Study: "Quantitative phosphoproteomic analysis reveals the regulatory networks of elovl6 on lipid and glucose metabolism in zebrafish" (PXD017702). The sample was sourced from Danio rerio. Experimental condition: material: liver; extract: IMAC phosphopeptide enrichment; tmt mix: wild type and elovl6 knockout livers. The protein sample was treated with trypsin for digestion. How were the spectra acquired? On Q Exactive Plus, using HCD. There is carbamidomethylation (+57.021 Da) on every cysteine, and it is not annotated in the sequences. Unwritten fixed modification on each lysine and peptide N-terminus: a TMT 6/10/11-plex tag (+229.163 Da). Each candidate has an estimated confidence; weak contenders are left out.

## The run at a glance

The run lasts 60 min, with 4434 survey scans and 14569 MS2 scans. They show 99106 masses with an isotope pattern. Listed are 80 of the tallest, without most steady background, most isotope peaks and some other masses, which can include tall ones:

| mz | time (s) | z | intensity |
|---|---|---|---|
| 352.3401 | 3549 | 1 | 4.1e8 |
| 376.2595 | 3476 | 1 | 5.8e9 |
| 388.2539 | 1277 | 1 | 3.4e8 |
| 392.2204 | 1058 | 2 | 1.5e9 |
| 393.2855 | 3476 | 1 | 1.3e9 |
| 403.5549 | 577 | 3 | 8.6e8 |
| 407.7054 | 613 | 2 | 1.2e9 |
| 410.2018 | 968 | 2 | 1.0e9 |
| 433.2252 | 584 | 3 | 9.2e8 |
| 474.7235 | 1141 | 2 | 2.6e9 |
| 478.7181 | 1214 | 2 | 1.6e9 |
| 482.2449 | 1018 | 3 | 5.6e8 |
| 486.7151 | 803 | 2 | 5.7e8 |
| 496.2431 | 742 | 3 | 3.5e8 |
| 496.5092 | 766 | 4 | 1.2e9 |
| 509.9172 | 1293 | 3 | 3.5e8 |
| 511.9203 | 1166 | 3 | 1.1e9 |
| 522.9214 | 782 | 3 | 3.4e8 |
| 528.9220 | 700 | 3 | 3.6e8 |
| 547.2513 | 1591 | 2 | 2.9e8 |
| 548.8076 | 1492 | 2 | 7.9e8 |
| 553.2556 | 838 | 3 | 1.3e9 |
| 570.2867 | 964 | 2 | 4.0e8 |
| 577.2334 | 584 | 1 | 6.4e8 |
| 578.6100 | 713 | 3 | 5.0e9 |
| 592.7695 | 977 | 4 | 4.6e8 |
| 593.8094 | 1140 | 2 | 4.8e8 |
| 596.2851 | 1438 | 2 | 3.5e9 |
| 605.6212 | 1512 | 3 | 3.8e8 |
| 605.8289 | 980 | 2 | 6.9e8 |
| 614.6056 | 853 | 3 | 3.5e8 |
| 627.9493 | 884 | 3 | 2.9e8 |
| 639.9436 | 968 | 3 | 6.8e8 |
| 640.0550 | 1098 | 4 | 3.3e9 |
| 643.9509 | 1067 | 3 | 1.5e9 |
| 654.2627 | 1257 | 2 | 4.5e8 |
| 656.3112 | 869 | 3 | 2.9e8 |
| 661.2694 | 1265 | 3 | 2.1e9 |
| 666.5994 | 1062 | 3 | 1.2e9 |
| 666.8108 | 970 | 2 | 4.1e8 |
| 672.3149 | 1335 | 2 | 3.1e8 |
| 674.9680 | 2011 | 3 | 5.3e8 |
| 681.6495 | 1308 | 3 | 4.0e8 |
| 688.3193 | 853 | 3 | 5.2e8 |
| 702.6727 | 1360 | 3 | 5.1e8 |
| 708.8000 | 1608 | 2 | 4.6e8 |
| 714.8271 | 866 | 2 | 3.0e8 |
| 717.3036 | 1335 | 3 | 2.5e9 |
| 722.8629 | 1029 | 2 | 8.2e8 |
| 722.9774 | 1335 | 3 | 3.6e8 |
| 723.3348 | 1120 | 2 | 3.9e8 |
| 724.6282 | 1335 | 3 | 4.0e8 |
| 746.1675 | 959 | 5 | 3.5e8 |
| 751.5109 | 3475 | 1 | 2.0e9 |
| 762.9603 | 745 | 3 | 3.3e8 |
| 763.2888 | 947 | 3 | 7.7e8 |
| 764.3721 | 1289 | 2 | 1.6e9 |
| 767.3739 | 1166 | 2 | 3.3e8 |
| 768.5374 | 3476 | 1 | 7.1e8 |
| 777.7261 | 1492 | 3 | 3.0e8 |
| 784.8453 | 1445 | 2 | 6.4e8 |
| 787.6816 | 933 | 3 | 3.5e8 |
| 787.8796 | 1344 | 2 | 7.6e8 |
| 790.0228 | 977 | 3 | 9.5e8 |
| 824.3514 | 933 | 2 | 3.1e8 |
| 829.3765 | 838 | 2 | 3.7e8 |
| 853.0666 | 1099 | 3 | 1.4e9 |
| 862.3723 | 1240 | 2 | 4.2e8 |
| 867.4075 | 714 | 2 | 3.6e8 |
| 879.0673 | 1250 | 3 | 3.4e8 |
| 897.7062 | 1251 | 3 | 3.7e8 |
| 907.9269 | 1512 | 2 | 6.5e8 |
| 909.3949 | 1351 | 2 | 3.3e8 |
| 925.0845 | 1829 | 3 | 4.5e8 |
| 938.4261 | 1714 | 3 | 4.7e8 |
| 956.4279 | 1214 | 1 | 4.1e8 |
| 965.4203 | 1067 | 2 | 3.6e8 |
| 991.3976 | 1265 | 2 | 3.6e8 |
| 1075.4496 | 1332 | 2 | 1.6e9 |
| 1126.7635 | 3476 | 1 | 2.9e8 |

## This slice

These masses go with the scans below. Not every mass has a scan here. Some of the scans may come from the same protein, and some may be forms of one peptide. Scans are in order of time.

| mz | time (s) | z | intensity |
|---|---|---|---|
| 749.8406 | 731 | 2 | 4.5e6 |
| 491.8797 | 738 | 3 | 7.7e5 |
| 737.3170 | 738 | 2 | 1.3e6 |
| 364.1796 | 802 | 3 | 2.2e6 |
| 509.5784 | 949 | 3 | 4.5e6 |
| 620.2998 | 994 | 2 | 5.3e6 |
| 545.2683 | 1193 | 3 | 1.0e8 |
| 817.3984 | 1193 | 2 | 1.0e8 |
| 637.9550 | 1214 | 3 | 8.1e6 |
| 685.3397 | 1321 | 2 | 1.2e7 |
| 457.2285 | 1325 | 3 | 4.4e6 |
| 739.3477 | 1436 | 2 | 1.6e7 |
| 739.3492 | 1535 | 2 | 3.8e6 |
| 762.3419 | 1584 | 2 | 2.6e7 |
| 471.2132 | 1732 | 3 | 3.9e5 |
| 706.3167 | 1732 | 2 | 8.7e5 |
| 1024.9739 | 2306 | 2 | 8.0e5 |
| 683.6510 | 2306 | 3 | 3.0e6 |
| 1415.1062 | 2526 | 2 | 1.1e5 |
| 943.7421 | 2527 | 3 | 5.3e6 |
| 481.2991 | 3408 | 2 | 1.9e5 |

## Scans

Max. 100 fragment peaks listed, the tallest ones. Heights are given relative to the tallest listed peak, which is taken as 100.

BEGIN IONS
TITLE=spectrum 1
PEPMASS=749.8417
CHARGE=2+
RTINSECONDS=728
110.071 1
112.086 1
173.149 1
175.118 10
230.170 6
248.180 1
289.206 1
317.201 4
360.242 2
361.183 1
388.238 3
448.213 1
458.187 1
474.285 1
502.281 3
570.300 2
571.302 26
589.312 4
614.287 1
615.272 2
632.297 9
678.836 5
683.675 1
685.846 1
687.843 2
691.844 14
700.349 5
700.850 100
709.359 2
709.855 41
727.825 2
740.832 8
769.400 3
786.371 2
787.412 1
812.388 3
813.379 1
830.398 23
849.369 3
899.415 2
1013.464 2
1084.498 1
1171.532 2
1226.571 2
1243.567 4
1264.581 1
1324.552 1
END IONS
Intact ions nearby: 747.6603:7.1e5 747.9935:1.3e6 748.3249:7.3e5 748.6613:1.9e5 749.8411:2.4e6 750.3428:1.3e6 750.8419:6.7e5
Peak labels: y1 at 175.12, y3 at 361.18, y4 at 448.21, y6 at 632.30, y8 at 830.40, b1 at 317.20, b2 at 388.24, b3 at 502.28, b11 at 1324.55, y6-H2O at 614.29, y6-NH3 at 615.27, y8-H2O at 812.39, y8-NH3 at 813.38, y9-H3PO4 at 899.42, y10-H3PO4 at 1013.46, y11-H3PO4 at 1084.50, b4-H3PO4 at 571.30, b6-H3PO4 at 769.40, b6-H2O at 849.37, b11-H3PO4 at 1226.57, a1 at 289.21, a2 at 360.24, a3 at 474.29, prec-H3PO4++ at 700.85, prec-H2O++ at 740.83, int(PSSGE) at 458.19, imm R-NH3 at 112.09, tag ion at 230.17
Putative peptide: SANS(ph)PTPSSGER (high, 98%)

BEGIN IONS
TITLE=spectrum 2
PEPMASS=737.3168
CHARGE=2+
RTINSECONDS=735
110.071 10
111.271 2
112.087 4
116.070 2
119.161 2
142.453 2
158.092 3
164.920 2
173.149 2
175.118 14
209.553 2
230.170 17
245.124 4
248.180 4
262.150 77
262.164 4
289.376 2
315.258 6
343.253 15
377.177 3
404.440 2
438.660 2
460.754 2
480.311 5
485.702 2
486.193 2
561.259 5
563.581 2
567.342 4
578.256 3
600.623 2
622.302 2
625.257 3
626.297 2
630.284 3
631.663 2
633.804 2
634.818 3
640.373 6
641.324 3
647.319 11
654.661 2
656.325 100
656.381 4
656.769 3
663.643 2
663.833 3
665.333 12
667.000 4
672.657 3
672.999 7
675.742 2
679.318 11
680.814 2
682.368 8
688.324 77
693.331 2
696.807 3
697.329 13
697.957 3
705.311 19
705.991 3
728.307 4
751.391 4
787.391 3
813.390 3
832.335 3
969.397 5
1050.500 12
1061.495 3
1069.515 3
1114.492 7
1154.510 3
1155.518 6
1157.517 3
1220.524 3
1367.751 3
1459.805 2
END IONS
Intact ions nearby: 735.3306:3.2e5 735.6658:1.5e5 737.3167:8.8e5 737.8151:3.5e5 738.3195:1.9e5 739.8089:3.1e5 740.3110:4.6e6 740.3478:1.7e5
Peak labels: y1 at 175.12, y2 at 262.15, y3 at 377.18, y5 at 625.26, b1 at 343.25, b2 at 480.31, b3 at 567.34, b4 at 682.37, y1-NH3 at 158.09, y2-NH3 at 245.12, y5-CH4SO at 561.26, b5-H3PO4 at 751.39, b8-H3PO4 at 1114.49, a1 at 315.26, prec-H3PO4++ at 688.32, prec-CH4SO++ at 705.31, prec-H2O++ at 728.31, imm H at 110.07, imm R-NH3 at 112.09, tag ion at 230.17
Putative peptide: LHSDS(ph)M(ox)TDSR (high, 98%)

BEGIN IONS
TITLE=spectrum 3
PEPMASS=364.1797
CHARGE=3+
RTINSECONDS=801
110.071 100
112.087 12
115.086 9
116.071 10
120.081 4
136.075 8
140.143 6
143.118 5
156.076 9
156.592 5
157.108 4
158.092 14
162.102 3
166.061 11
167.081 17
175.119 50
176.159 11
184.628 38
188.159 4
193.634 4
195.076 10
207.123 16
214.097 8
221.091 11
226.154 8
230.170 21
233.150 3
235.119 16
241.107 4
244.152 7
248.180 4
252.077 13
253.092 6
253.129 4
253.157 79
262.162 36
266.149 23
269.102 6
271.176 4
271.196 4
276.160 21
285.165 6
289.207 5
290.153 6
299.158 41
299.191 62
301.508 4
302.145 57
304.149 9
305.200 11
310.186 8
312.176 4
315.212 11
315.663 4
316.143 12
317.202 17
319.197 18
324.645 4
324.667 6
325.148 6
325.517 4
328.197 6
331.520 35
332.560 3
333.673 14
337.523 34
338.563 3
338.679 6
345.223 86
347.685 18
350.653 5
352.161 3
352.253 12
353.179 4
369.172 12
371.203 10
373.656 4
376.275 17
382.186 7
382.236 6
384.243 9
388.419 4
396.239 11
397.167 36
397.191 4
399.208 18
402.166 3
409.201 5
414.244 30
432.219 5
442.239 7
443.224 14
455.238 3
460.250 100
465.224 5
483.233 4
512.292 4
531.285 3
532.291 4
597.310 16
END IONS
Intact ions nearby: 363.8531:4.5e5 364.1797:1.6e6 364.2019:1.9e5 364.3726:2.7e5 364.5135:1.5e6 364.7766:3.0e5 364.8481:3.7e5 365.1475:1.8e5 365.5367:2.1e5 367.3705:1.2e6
Peak labels: y1 at 175.12, y4 at 460.25, y5 at 597.31, y5++ at 299.16, y6++ at 347.69, b1 at 397.17, b3++ at 316.14, y1-H2O at 157.11, y1-NH3 at 158.09, y4-H2O at 442.24, y4-NH3 at 443.22, y5-H2O++ at 290.15, y6-H2O++ at 338.68, b2-H3PO4 at 396.24, a1 at 369.17, prec-H3PO4+++ at 331.52, imm H at 110.07, imm R-NH3 at 112.09, tag ion at 230.17
Putative peptide: S(ph)PHTPSR (very low, 25%)

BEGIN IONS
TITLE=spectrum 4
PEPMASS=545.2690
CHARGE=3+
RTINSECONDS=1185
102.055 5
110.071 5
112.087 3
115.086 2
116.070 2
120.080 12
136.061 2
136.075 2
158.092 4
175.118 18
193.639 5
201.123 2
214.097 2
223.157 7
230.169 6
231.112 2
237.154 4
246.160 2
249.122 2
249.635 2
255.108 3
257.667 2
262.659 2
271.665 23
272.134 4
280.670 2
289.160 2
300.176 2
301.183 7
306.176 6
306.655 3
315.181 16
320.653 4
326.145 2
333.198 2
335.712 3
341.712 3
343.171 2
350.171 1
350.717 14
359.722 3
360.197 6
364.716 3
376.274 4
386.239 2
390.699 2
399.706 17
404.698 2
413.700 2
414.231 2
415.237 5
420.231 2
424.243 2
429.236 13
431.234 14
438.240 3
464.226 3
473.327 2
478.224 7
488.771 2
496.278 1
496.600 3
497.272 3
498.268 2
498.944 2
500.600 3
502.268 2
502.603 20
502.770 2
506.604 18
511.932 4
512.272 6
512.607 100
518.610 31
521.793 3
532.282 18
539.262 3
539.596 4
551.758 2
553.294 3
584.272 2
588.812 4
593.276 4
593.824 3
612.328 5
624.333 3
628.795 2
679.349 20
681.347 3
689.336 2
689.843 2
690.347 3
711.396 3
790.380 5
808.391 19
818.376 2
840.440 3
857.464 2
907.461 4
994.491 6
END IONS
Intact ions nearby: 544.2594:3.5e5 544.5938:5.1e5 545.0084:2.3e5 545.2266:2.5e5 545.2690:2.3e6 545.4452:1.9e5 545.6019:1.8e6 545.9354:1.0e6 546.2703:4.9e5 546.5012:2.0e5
Peak labels: y1 at 175.12, y2 at 289.16, y3 at 360.20, y4 at 431.23, y5 at 532.28, y6 at 679.35, y7 at 808.39, y7++ at 404.70, y8 at 907.46, y9 at 994.49, b1++ at 193.64, b2++ at 237.15, b3++ at 320.65, b5++ at 413.70, b6++ at 478.22, b7++ at 551.76, y1-NH3 at 158.09, y2-NH3 at 272.13, y3-NH3 at 343.17, y7-H2O at 790.38, b3-H3PO4++ at 271.67, b4-H3PO4++ at 315.18, b5-H3PO4++ at 364.72, b6-H3PO4 at 857.46, b6-H3PO4++ at 429.24, b7-H3PO4++ at 502.77, b8-H3PO4++ at 553.29, b8-H2O++ at 593.28, b9-H3PO4++ at 588.81, b9-H2O++ at 628.80, b10-H3PO4++ at 624.33, b11-H3PO4++ at 681.35, prec-H3PO4+++ at 512.61, prec-H2O+++ at 539.26, prec-NH3+++ at 539.60, int(FT-H2O) at 231.11, int(FT) at 249.12, imm E at 102.06, imm R-NH3 at 112.09, imm F at 120.08, tag ion at 230.17
Putative peptide: RSS(ph)SVEFTAANR (fairly high, 90%); alternatively RS(ph)SSVEFTAANR (very low, 10%)
The fragments leave the site open.

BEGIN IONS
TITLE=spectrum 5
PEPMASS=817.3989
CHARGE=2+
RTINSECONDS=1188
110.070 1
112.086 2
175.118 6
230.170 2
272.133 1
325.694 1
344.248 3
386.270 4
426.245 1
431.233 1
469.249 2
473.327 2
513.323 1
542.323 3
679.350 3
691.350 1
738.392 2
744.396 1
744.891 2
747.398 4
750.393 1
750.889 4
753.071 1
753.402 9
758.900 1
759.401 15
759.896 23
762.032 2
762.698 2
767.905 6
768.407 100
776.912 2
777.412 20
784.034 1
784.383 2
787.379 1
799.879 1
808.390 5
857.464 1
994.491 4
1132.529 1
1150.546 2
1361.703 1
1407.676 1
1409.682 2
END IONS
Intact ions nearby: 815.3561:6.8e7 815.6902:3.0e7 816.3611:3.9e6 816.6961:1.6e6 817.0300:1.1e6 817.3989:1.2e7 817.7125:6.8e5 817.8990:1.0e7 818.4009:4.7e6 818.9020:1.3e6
Same neutral mass as scan 4, in a different charge state and at about the same time. Shared peaks include scan 4's y1, y4, y6, y7 and y9.
Peak labels: y1 at 175.12, y4 at 431.23, y6 at 679.35, y7 at 808.39, y9 at 994.49, b1 at 386.27, y2-NH3 at 272.13, y11-H3PO4 at 1150.55, b3-H3PO4 at 542.32, b6-H3PO4 at 857.46, b11-H3PO4 at 1361.70, prec-H3PO4++ at 768.41, imm R-NH3 at 112.09, tag ion at 230.17
Putative peptide: RSS(ph)SVEFTAANR (low, 55%); alternatively RS(ph)SSVEFTAANR (low, 45%)
The fragments leave the site open.

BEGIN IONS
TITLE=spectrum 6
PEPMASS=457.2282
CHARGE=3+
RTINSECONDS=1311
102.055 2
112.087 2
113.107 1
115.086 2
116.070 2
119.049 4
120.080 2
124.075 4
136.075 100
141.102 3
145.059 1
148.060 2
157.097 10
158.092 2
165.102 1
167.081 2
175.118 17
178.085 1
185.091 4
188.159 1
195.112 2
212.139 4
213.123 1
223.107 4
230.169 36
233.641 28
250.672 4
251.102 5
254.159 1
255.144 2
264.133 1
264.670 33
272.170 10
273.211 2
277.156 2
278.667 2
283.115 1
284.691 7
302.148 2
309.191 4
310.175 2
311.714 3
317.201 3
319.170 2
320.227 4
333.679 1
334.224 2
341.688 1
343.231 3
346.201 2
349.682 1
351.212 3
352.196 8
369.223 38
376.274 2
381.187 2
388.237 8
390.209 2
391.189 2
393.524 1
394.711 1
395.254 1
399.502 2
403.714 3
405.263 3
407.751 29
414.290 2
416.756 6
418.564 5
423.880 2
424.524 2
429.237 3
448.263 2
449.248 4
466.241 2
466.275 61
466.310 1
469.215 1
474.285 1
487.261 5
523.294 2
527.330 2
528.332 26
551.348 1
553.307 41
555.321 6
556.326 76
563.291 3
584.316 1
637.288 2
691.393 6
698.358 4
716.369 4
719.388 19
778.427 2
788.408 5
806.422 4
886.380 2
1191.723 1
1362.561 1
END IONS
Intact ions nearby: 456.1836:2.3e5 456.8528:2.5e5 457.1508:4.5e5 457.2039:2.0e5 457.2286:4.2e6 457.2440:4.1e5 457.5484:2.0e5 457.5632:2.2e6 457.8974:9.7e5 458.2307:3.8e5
Peak labels: y1 at 175.12, y2 at 272.17, y3 at 369.22, y4 at 466.28, y4++ at 233.64, y5 at 553.31, y5++ at 277.16, y6 at 716.37, b1 at 317.20, b2 at 388.24, y1-NH3 at 158.09, y2-H2O at 254.16, y2-NH3 at 255.14, y3-H2O at 351.21, y3-NH3 at 352.20, y4-H2O at 448.26, y4-NH3 at 449.25, y6-H2O at 698.36, y6-H2O++ at 349.68, b4-H3PO4 at 556.33, b5-H3PO4 at 719.39, b6-H3PO4 at 806.42, b6-H2O at 886.38, int(SP-CO) at 157.10, int(SP-H2O) at 167.08, int(SP) at 185.09, int(PP) at 195.11, int(YS-CO) at 223.11, int(YS) at 251.10, imm R-NH3 at 112.09, imm Y at 136.08, tag ion at 230.17
Putative peptide: SAS(ph)VYSPPPR (high, 99%)

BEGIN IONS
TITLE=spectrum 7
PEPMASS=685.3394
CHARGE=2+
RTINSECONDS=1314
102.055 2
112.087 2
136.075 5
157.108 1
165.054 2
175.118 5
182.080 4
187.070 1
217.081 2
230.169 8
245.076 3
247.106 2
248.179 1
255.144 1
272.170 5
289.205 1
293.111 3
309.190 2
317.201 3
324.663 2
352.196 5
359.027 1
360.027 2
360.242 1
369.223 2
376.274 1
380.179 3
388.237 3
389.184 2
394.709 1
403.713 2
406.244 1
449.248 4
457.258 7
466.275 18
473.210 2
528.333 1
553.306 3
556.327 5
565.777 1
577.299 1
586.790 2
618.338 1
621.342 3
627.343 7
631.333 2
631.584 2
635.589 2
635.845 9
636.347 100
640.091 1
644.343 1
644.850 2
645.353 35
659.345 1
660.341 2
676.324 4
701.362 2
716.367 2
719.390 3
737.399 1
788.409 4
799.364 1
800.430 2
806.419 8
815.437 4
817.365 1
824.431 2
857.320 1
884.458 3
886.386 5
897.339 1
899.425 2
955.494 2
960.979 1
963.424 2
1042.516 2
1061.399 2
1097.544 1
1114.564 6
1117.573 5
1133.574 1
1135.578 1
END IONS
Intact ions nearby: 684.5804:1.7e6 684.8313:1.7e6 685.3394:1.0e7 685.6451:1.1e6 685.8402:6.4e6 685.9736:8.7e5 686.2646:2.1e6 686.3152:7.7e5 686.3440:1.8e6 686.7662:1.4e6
Same neutral mass as scan 6, in a different charge state and at about the same time. The peaks in common include scan 6's b1, b2, y1, y2, y3, y4, y5 and y6.
Peak labels: y1 at 175.12, y2 at 272.17, y3 at 369.22, y4 at 466.28, y5 at 553.31, y6 at 716.37, y7 at 815.44, b1 at 317.20, b2 at 388.24, b5 at 817.37, y1-H2O at 157.11, y2-NH3 at 255.14, y3-NH3 at 352.20, y4-NH3 at 449.25, y8-H3PO4 at 884.46, y9-H3PO4 at 955.49, b3-H3PO4 at 457.26, b4-H3PO4 at 556.33, b5-H3PO4 at 719.39, b6-H3PO4 at 806.42, b6-H2O at 886.39, a1 at 289.21, a2 at 360.24, prec-H3PO4++ at 636.35, prec-H2O++ at 676.32, imm R-NH3 at 112.09, imm Y at 136.08, tag ion at 230.17
Putative peptide: SAS(ph)VYSPPPR (high, 99%)

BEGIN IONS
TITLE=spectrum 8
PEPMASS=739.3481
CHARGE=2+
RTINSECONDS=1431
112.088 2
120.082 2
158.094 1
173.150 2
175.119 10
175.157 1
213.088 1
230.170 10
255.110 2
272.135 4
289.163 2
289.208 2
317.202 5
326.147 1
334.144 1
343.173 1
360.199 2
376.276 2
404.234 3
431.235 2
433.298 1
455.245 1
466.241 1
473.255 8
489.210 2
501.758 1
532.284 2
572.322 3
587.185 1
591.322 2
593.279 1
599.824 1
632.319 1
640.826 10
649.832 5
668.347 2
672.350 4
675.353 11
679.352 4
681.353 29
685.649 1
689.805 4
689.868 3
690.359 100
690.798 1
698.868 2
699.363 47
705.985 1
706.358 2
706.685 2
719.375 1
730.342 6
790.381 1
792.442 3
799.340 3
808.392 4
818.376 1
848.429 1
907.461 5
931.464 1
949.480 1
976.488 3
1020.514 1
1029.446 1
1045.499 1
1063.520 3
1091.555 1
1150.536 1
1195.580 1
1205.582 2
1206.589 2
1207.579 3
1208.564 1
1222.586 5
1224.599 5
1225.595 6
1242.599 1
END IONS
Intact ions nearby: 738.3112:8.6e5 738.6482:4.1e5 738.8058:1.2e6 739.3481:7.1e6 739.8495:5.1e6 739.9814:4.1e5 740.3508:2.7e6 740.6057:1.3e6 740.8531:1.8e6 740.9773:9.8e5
Compared with scan 4, this peptide measures about 156.10 Da lighter. Recurring here: scan 4's y1, y2, y3, y4, y5, y6, y7 and y8.
Peak labels: y1 at 175.12, y2 at 289.16, y3 at 360.20, y4 at 431.24, y5 at 532.28, y6 at 679.35, y7 at 808.39, y8 at 907.46, b1 at 317.20, b2 at 404.23, b5 at 799.34, y1-NH3 at 158.09, y2-NH3 at 272.14, y3-NH3 at 343.17, y7-H2O at 790.38, y9-H3PO4 at 976.49, y10-H3PO4 at 1063.52, b3-H3PO4 at 473.26, b4-H3PO4 at 572.32, b6-H3PO4 at 848.43, b7-H3PO4 at 949.48, b7-H2O at 1029.45, b8-H3PO4 at 1020.51, b9-H3PO4 at 1091.56, a1 at 289.21, prec-H3PO4++ at 690.36, prec-H2O++ at 730.34, imm R-NH3 at 112.09, imm F at 120.08, tag ion at 230.17
Putative peptide: SSS(ph)VEFTAANR (high, 98%)

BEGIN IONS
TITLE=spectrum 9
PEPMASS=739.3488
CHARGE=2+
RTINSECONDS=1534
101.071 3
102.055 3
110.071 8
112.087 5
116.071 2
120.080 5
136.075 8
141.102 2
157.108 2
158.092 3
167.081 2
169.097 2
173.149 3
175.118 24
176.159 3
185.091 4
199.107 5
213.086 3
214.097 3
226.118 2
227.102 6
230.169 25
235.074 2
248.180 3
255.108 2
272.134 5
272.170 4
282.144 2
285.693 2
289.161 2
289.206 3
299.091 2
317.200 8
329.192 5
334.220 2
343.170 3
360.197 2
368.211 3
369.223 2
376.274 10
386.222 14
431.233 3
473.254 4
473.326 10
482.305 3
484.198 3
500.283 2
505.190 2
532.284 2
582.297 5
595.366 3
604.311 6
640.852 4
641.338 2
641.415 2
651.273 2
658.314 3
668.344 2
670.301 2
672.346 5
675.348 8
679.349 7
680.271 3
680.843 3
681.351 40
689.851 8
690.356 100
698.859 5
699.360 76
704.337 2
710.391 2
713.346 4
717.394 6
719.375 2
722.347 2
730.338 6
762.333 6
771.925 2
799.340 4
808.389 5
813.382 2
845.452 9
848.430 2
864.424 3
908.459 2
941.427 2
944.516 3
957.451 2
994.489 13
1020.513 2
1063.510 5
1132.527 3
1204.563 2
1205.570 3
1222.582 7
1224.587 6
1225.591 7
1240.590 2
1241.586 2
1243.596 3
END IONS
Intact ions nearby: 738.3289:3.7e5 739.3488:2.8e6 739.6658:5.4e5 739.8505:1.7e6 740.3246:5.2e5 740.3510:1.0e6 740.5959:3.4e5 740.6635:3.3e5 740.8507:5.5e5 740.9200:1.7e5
Same precursor as scan 8, but 2 min later. A modification may sit on another residue here, which would move the fragments between the two sites. Recurring here: scan 8's b5, y1, y2, y3, y4, y5, y6 and y7.
Peak labels: y1 at 175.12, y2 at 289.16, y3 at 360.20, y4 at 431.23, y5 at 532.28, y6 at 679.35, y7 at 808.39, y9 at 994.49, b1 at 317.20, b2 at 484.20, b4 at 670.30, b5 at 799.34, y1-H2O at 157.11, y1-NH3 at 158.09, y2-NH3 at 272.13, y3-NH3 at 343.17, y10-H3PO4 at 1063.51, b2-H3PO4 at 386.22, b3-H3PO4 at 473.25, b6-H3PO4 at 848.43, b8-H3PO4 at 1020.51, a1 at 289.21, prec-H3PO4++ at 690.36, prec-H2O++ at 730.34, imm E at 102.06, imm R-NH3 at 112.09, imm F at 120.08, tag ion at 230.17
Putative peptide: SS(ph)SVEFTAANR (high, 99%)

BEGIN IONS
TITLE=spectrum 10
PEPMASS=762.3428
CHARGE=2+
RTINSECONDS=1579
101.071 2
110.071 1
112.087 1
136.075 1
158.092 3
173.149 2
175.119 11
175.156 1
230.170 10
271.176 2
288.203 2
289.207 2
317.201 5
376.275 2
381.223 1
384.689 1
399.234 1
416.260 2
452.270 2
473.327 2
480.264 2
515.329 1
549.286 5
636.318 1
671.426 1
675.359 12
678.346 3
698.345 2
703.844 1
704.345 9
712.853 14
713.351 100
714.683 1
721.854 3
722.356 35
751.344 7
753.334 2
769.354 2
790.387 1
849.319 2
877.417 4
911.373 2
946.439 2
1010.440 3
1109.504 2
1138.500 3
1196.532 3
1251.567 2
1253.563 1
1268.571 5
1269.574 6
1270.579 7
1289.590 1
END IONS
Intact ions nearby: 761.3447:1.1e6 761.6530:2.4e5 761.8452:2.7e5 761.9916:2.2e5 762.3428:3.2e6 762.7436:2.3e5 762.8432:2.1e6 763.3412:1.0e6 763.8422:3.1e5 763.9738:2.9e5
Peak labels: y1 at 175.12, y2 at 288.20, y3 at 416.26, y4 at 515.33, y5 at 675.36, y6 at 790.39, y7 at 877.42, b1 at 317.20, b2 at 480.26, b5 at 849.32, y1-NH3 at 158.09, y2-NH3 at 271.18, y3-NH3 at 399.23, y8-H3PO4 at 946.44, y9-H3PO4 at 1109.50, b3-H3PO4 at 549.29, b4-H3PO4 at 636.32, b5-H3PO4 at 751.34, b6-H3PO4 at 911.37, b7-H3PO4 at 1010.44, b8-H3PO4 at 1138.50, a1 at 289.21, a2 at 452.27, prec-H3PO4++ at 713.35, prec-H2O++ at 753.33, imm Q at 101.07, imm R-NH3 at 112.09, imm Y at 136.08, tag ion at 230.17
Putative peptide: SYS(ph)SDCVQLR (high, 99%)

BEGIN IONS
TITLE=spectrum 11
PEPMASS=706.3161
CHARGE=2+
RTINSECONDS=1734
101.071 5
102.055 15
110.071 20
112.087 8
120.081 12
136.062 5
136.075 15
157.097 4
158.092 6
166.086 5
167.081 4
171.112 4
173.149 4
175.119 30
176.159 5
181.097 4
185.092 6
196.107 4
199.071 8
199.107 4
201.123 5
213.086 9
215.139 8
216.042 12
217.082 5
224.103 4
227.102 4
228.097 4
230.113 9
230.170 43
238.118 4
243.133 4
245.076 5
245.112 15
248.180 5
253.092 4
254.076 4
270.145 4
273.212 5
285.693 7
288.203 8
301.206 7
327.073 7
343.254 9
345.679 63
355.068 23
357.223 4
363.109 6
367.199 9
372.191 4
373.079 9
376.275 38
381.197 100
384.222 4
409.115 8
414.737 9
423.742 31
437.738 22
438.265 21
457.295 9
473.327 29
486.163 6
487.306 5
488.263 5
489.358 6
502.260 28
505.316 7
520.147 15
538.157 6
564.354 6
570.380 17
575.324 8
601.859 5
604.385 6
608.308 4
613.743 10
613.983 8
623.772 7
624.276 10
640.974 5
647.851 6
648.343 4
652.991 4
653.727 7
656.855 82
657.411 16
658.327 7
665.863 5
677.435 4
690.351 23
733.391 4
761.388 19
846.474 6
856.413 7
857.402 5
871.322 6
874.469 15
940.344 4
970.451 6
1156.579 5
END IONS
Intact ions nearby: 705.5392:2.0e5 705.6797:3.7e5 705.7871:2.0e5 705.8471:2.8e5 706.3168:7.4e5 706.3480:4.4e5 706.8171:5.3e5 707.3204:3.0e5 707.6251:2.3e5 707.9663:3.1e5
Peak labels: y1 at 166.09, y2 at 409.12, y3 at 538.16, b1 at 301.21, b2 at 438.27, b3 at 575.32, b4 at 690.35, b4++ at 345.68, b5 at 761.39, b5++ at 381.20, b6 at 874.47, b6++ at 437.74, b7++ at 502.26, b8++ at 623.77, y3-H2O at 520.15, b5-H2O++ at 372.19, a1 at 273.21, a5 at 733.39, a6 at 846.47, int(IEY(ph)) at 486.16, imm E at 102.06, imm H at 110.07, imm F at 120.08, imm Y at 136.08, imm Y(ph) at 216.04, tag ion at 230.17, b8++ iso1 at 624.28
Putative peptide: AHHDAIEY(ph)F (high, 99%)

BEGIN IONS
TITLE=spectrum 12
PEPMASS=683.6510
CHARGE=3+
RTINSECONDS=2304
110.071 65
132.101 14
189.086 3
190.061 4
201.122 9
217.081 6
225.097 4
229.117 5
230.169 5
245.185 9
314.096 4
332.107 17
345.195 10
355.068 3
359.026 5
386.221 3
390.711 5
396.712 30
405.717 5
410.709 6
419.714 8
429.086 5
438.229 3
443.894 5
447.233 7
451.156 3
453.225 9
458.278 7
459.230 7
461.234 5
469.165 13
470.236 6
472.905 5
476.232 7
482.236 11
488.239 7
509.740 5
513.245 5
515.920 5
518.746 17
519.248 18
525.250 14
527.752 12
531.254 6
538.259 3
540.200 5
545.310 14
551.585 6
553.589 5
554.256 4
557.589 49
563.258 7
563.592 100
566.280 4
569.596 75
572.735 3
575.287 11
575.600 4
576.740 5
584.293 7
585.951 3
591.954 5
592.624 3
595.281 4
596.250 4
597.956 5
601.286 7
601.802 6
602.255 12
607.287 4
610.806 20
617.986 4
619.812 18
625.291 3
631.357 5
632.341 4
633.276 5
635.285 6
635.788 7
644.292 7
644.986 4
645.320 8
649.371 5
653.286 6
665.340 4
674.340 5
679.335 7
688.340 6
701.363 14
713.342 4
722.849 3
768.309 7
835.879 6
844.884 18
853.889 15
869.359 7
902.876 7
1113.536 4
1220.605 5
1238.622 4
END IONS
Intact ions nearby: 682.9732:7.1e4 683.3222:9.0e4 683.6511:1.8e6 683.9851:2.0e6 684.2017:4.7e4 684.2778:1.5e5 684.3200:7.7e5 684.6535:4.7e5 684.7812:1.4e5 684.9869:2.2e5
Peak labels: y1 at 132.10, y2 at 245.19, y6 at 713.34, y10 at 1113.54, b1 at 345.20, b2 at 458.28, b3 at 545.31, b4 at 632.34, b8++ at 576.74, b9++ at 633.28, b14++ at 902.88, b5-H3PO4 at 701.36, b6-H3PO4++ at 419.71, b7-H3PO4++ at 470.24, b8-H3PO4++ at 527.75, b9-H3PO4++ at 584.29, b10-H3PO4 at 1238.62, b10-H3PO4++ at 619.81, b11-H3PO4++ at 688.34, b14-H3PO4++ at 853.89, int(SED-H2O) at 314.10, int(SED) at 332.11, int(HSED) at 469.17, imm H at 110.07, tag ion at 230.17
Putative peptide: DLSSS(ph)HTDLAHSEDLL (fairly high, 95%)

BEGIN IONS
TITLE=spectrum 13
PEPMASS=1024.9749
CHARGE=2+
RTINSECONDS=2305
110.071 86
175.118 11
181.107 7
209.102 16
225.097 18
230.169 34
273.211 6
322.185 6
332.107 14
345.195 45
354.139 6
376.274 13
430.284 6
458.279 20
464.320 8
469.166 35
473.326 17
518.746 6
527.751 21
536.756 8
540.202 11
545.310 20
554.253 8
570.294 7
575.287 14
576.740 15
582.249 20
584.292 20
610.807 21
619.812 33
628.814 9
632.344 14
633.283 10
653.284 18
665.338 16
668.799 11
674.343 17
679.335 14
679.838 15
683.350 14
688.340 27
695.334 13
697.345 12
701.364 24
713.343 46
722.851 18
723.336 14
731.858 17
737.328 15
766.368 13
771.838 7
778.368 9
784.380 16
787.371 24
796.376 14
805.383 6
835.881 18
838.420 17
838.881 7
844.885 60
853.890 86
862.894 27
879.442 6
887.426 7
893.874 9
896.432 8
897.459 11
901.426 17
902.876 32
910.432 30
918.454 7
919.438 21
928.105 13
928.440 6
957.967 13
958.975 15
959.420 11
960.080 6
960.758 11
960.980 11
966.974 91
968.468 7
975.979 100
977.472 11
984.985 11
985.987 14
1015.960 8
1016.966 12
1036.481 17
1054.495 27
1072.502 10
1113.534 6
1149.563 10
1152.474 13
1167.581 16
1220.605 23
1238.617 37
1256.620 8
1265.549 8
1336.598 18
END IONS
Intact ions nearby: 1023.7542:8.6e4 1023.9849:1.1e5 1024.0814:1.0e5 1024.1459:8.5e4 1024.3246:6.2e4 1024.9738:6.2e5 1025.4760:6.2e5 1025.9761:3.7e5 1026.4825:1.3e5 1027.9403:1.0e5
The same neutral mass as scan 12, in a different charge state and at about the same time. Recurring here: scan 12's b2, b3, b4, b8++, b9++, b14++, y6 and y10.
Peak labels: y6 at 713.34, y7 at 784.38, y8 at 897.46, y10 at 1113.53, b1 at 345.20, b2 at 458.28, b3 at 545.31, b4 at 632.34, b8 at 1152.47, b8++ at 576.74, b9 at 1265.55, b9++ at 633.28, b10 at 1336.60, b10++ at 668.80, b11++ at 737.33, b14++ at 902.88, b15++ at 959.42, y6-H2O at 695.33, y7-H2O at 766.37, b5-H3PO4 at 701.36, b6-H3PO4 at 838.42, b8-H3PO4 at 1054.50, b8-H3PO4++ at 527.75, b9-H3PO4 at 1167.58, b9-H3PO4++ at 584.29, b10-H3PO4 at 1238.62, b10-H3PO4++ at 619.81, b11-H3PO4++ at 688.34, b12-H3PO4++ at 731.86, b12-H2O++ at 771.84, b13-H3PO4++ at 796.38, b14-H3PO4++ at 853.89, b14-H2O++ at 893.87, b15-H3PO4++ at 910.43, a2 at 430.28, prec-H3PO4++ at 975.98, prec-H2O++ at 1015.96, int(AH-CO) at 181.11, int(AH) at 209.10, int(HS) at 225.10, int(LAH) at 322.19, int(SED) at 332.11, int(HTD) at 354.14, int(HSED) at 469.17, imm H at 110.07, tag ion at 230.17
Putative peptide: DLSSS(ph)HTDLAHSEDLL (fairly high, 90%); alternatively DLSS(ph)SHTDLAHSEDLL (very low, 5%)
The fragments leave the site open.

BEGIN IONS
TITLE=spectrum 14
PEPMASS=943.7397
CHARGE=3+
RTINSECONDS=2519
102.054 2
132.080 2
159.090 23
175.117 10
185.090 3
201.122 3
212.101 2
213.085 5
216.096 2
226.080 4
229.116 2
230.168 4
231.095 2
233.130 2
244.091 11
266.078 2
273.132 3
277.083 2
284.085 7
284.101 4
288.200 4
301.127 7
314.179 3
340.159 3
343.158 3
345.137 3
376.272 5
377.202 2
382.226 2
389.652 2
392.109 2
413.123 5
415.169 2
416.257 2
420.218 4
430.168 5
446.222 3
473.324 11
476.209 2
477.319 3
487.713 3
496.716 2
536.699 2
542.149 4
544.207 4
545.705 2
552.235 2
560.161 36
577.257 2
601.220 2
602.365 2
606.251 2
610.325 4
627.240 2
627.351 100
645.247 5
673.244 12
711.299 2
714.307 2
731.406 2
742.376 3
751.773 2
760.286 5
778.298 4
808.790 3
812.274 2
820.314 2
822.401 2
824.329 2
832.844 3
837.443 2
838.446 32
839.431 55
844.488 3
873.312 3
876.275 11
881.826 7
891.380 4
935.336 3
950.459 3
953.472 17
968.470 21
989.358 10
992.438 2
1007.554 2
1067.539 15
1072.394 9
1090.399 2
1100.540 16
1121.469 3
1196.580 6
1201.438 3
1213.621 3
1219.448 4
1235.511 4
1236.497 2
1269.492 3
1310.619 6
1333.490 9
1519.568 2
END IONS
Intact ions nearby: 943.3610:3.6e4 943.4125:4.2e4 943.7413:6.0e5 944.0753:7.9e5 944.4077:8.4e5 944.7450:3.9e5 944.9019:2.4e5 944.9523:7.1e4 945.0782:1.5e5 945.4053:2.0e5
Peak labels: y1 at 175.12, y2 at 288.20, y3 at 416.26, y5 at 627.35, y5++ at 314.18, y6 at 742.38, y7 at 839.43, y7++ at 420.22, y8 at 968.47, y9 at 1067.54, y10 at 1196.58, y11 at 1310.62, b1 at 377.20, b5 at 876.28, b6 at 989.36, b7 at 1090.40, b8 at 1219.45, b9 at 1333.49, b10 at 1519.57, y5-NH3 at 610.33, y7-NH3 at 822.40, y8-H2O at 950.46, b2-H3PO4 at 446.22, b3-H3PO4 at 606.25, b5-H3PO4 at 778.30, b5-CH4SO at 812.27, b6-H3PO4 at 891.38, b7-H3PO4 at 992.44, b7-H2O at 1072.39, b8-H3PO4 at 1121.47, b8-H2O at 1201.44, b9-H3PO4 at 1235.51, b9-CH4SO at 1269.49, int(PD-CO) at 185.09, int(DL-CO) at 201.12, int(PN) at 212.10, int(PD) at 213.09, int(EN-CO) at 216.10, int(EN-H2O) at 226.08, int(DL) at 229.12, int(TE) at 231.10, int(EN) at 244.09, int(NW-CO) at 273.13, int(NW) at 301.13, int(PNQ) at 340.16, int(NEV) at 343.16, int(TEN) at 345.14, int(NWN) at 415.17, int(ENW) at 430.17, int(ENWN) at 544.21, int(PDPNQ) at 552.24, imm E at 102.05, imm W at 159.09, tag ion at 230.17
Putative peptide: M(ox)S(ph)CGDLTENWNEVEPDPNQLR (high, 99%)

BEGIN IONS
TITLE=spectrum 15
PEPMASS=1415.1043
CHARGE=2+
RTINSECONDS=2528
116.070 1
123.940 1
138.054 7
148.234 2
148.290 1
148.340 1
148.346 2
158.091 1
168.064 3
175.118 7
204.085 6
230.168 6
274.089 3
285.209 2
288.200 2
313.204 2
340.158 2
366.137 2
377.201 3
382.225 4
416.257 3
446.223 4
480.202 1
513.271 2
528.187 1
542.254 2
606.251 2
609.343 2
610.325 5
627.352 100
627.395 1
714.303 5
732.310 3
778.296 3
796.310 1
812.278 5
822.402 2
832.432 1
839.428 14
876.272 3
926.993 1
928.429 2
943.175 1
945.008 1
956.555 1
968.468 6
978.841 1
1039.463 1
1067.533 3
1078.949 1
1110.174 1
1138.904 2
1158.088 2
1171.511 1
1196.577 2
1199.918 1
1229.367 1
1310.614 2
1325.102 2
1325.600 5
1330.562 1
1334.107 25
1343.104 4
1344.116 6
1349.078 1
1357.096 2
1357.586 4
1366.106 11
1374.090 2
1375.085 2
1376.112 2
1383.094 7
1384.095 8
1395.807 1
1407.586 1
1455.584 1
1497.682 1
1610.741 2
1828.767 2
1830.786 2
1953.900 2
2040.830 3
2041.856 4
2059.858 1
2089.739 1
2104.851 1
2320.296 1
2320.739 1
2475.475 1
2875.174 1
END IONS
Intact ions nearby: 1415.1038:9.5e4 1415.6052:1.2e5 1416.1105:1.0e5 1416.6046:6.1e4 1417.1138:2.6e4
The same neutral mass as scan 14, at another charge and at about the same time. Shared peaks include scan 14's y2, y3, y5, y7, y8, y9, y10 and y11.
Peak labels: y1 at 175.12, y2 at 288.20, y3 at 416.26, y5 at 627.35, y7 at 839.43, y8 at 968.47, y9 at 1067.53, y10 at 1196.58, y11 at 1310.61, y13 at 1610.74, y16 at 1953.90, b1 at 377.20, b5 at 876.27, y1-NH3 at 158.09, y4-NH3 at 513.27, y5-NH3 at 610.33, y7-NH3 at 822.40, b2-H3PO4 at 446.22, b2-CH4SO at 480.20, b3-H3PO4 at 606.25, b5-H3PO4 at 778.30, b5-CH4SO at 812.28, b16-H3PO4 at 2104.85, prec-H3PO4++ at 1366.11, prec-CH4SO++ at 1383.09, int(PNQ) at 340.16, tag ion at 230.17
Putative peptide: M(ox)S(ph)CGDLTENWNEVEPDPNQLR (high, 99%)

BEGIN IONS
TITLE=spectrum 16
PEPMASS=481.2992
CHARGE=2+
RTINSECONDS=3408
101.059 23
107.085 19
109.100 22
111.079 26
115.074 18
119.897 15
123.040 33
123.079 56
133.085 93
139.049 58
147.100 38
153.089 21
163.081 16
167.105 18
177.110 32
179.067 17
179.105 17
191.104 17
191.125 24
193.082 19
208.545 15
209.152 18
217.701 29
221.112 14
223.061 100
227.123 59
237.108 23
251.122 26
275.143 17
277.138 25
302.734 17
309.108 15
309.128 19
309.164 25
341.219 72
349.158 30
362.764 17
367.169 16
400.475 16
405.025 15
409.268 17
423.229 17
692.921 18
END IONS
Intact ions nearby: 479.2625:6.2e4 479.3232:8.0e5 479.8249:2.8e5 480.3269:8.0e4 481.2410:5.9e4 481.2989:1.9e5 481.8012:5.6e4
Peak labels: -
Putative peptide: unidentified

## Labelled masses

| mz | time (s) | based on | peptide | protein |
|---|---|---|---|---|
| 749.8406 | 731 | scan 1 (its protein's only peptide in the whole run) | SANS(ph)PTPSSGER | rbm12 (rests on one peptide) |
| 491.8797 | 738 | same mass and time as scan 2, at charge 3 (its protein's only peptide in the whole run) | LHSDS(ph)M(ox)TDSR | pald1 (rests on one peptide) |
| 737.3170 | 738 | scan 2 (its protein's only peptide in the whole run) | LHSDS(ph)M(ox)TDSR | pald1 (rests on one peptide) |
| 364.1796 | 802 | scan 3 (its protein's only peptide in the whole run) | S(ph)PHTPSR (only a guess) | timm21, if the peptide is right (rests on one peptide) |
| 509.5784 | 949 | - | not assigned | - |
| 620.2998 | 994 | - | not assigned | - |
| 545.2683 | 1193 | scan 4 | RSS(ph)SVEFTAANR (site uncertain) | si:ch73-252i11.1 |
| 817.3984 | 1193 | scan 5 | RSS(ph)SVEFTAANR (site uncertain) | si:ch73-252i11.1 |
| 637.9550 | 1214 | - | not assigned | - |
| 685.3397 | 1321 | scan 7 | SAS(ph)VYSPPPR | si:ch73-252i11.1 |
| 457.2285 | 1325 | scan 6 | SAS(ph)VYSPPPR | si:ch73-252i11.1 |
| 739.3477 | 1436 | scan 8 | SSS(ph)VEFTAANR | si:ch73-252i11.1 |
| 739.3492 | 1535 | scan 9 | SS(ph)SVEFTAANR | si:ch73-252i11.1 |
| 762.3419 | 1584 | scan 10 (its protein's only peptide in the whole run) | SYS(ph)SDCVQLR | palmdb (rests on one peptide) |
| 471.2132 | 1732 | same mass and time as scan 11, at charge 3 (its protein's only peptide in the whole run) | AHHDAIEY(ph)F | cst14a.1 (rests on one peptide) |
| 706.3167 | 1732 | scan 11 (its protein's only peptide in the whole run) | AHHDAIEY(ph)F | cst14a.1 (rests on one peptide) |
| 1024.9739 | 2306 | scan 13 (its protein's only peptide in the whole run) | DLSSS(ph)HTDLAHSEDLL (site uncertain) | klc1a (rests on one peptide) |
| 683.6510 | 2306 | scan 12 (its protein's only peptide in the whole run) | DLSSS(ph)HTDLAHSEDLL | klc1a (rests on one peptide) |
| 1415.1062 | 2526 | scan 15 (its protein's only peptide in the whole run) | M(ox)S(ph)CGDLTENWNEVEPDPNQLR | hgd (rests on one peptide) |
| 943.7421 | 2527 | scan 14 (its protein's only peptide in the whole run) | M(ox)S(ph)CGDLTENWNEVEPDPNQLR | hgd (rests on one peptide) |
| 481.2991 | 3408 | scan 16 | not assigned | - |

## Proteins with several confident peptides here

- Scans 4, 5, 6, 7, 8 and 9: 3 peptides of Uncharacterized protein LOC553517 (si:ch73-252i11.1, A0A8M1P914). These scans cover residues 238-249 and 759-768 of its 780 residues.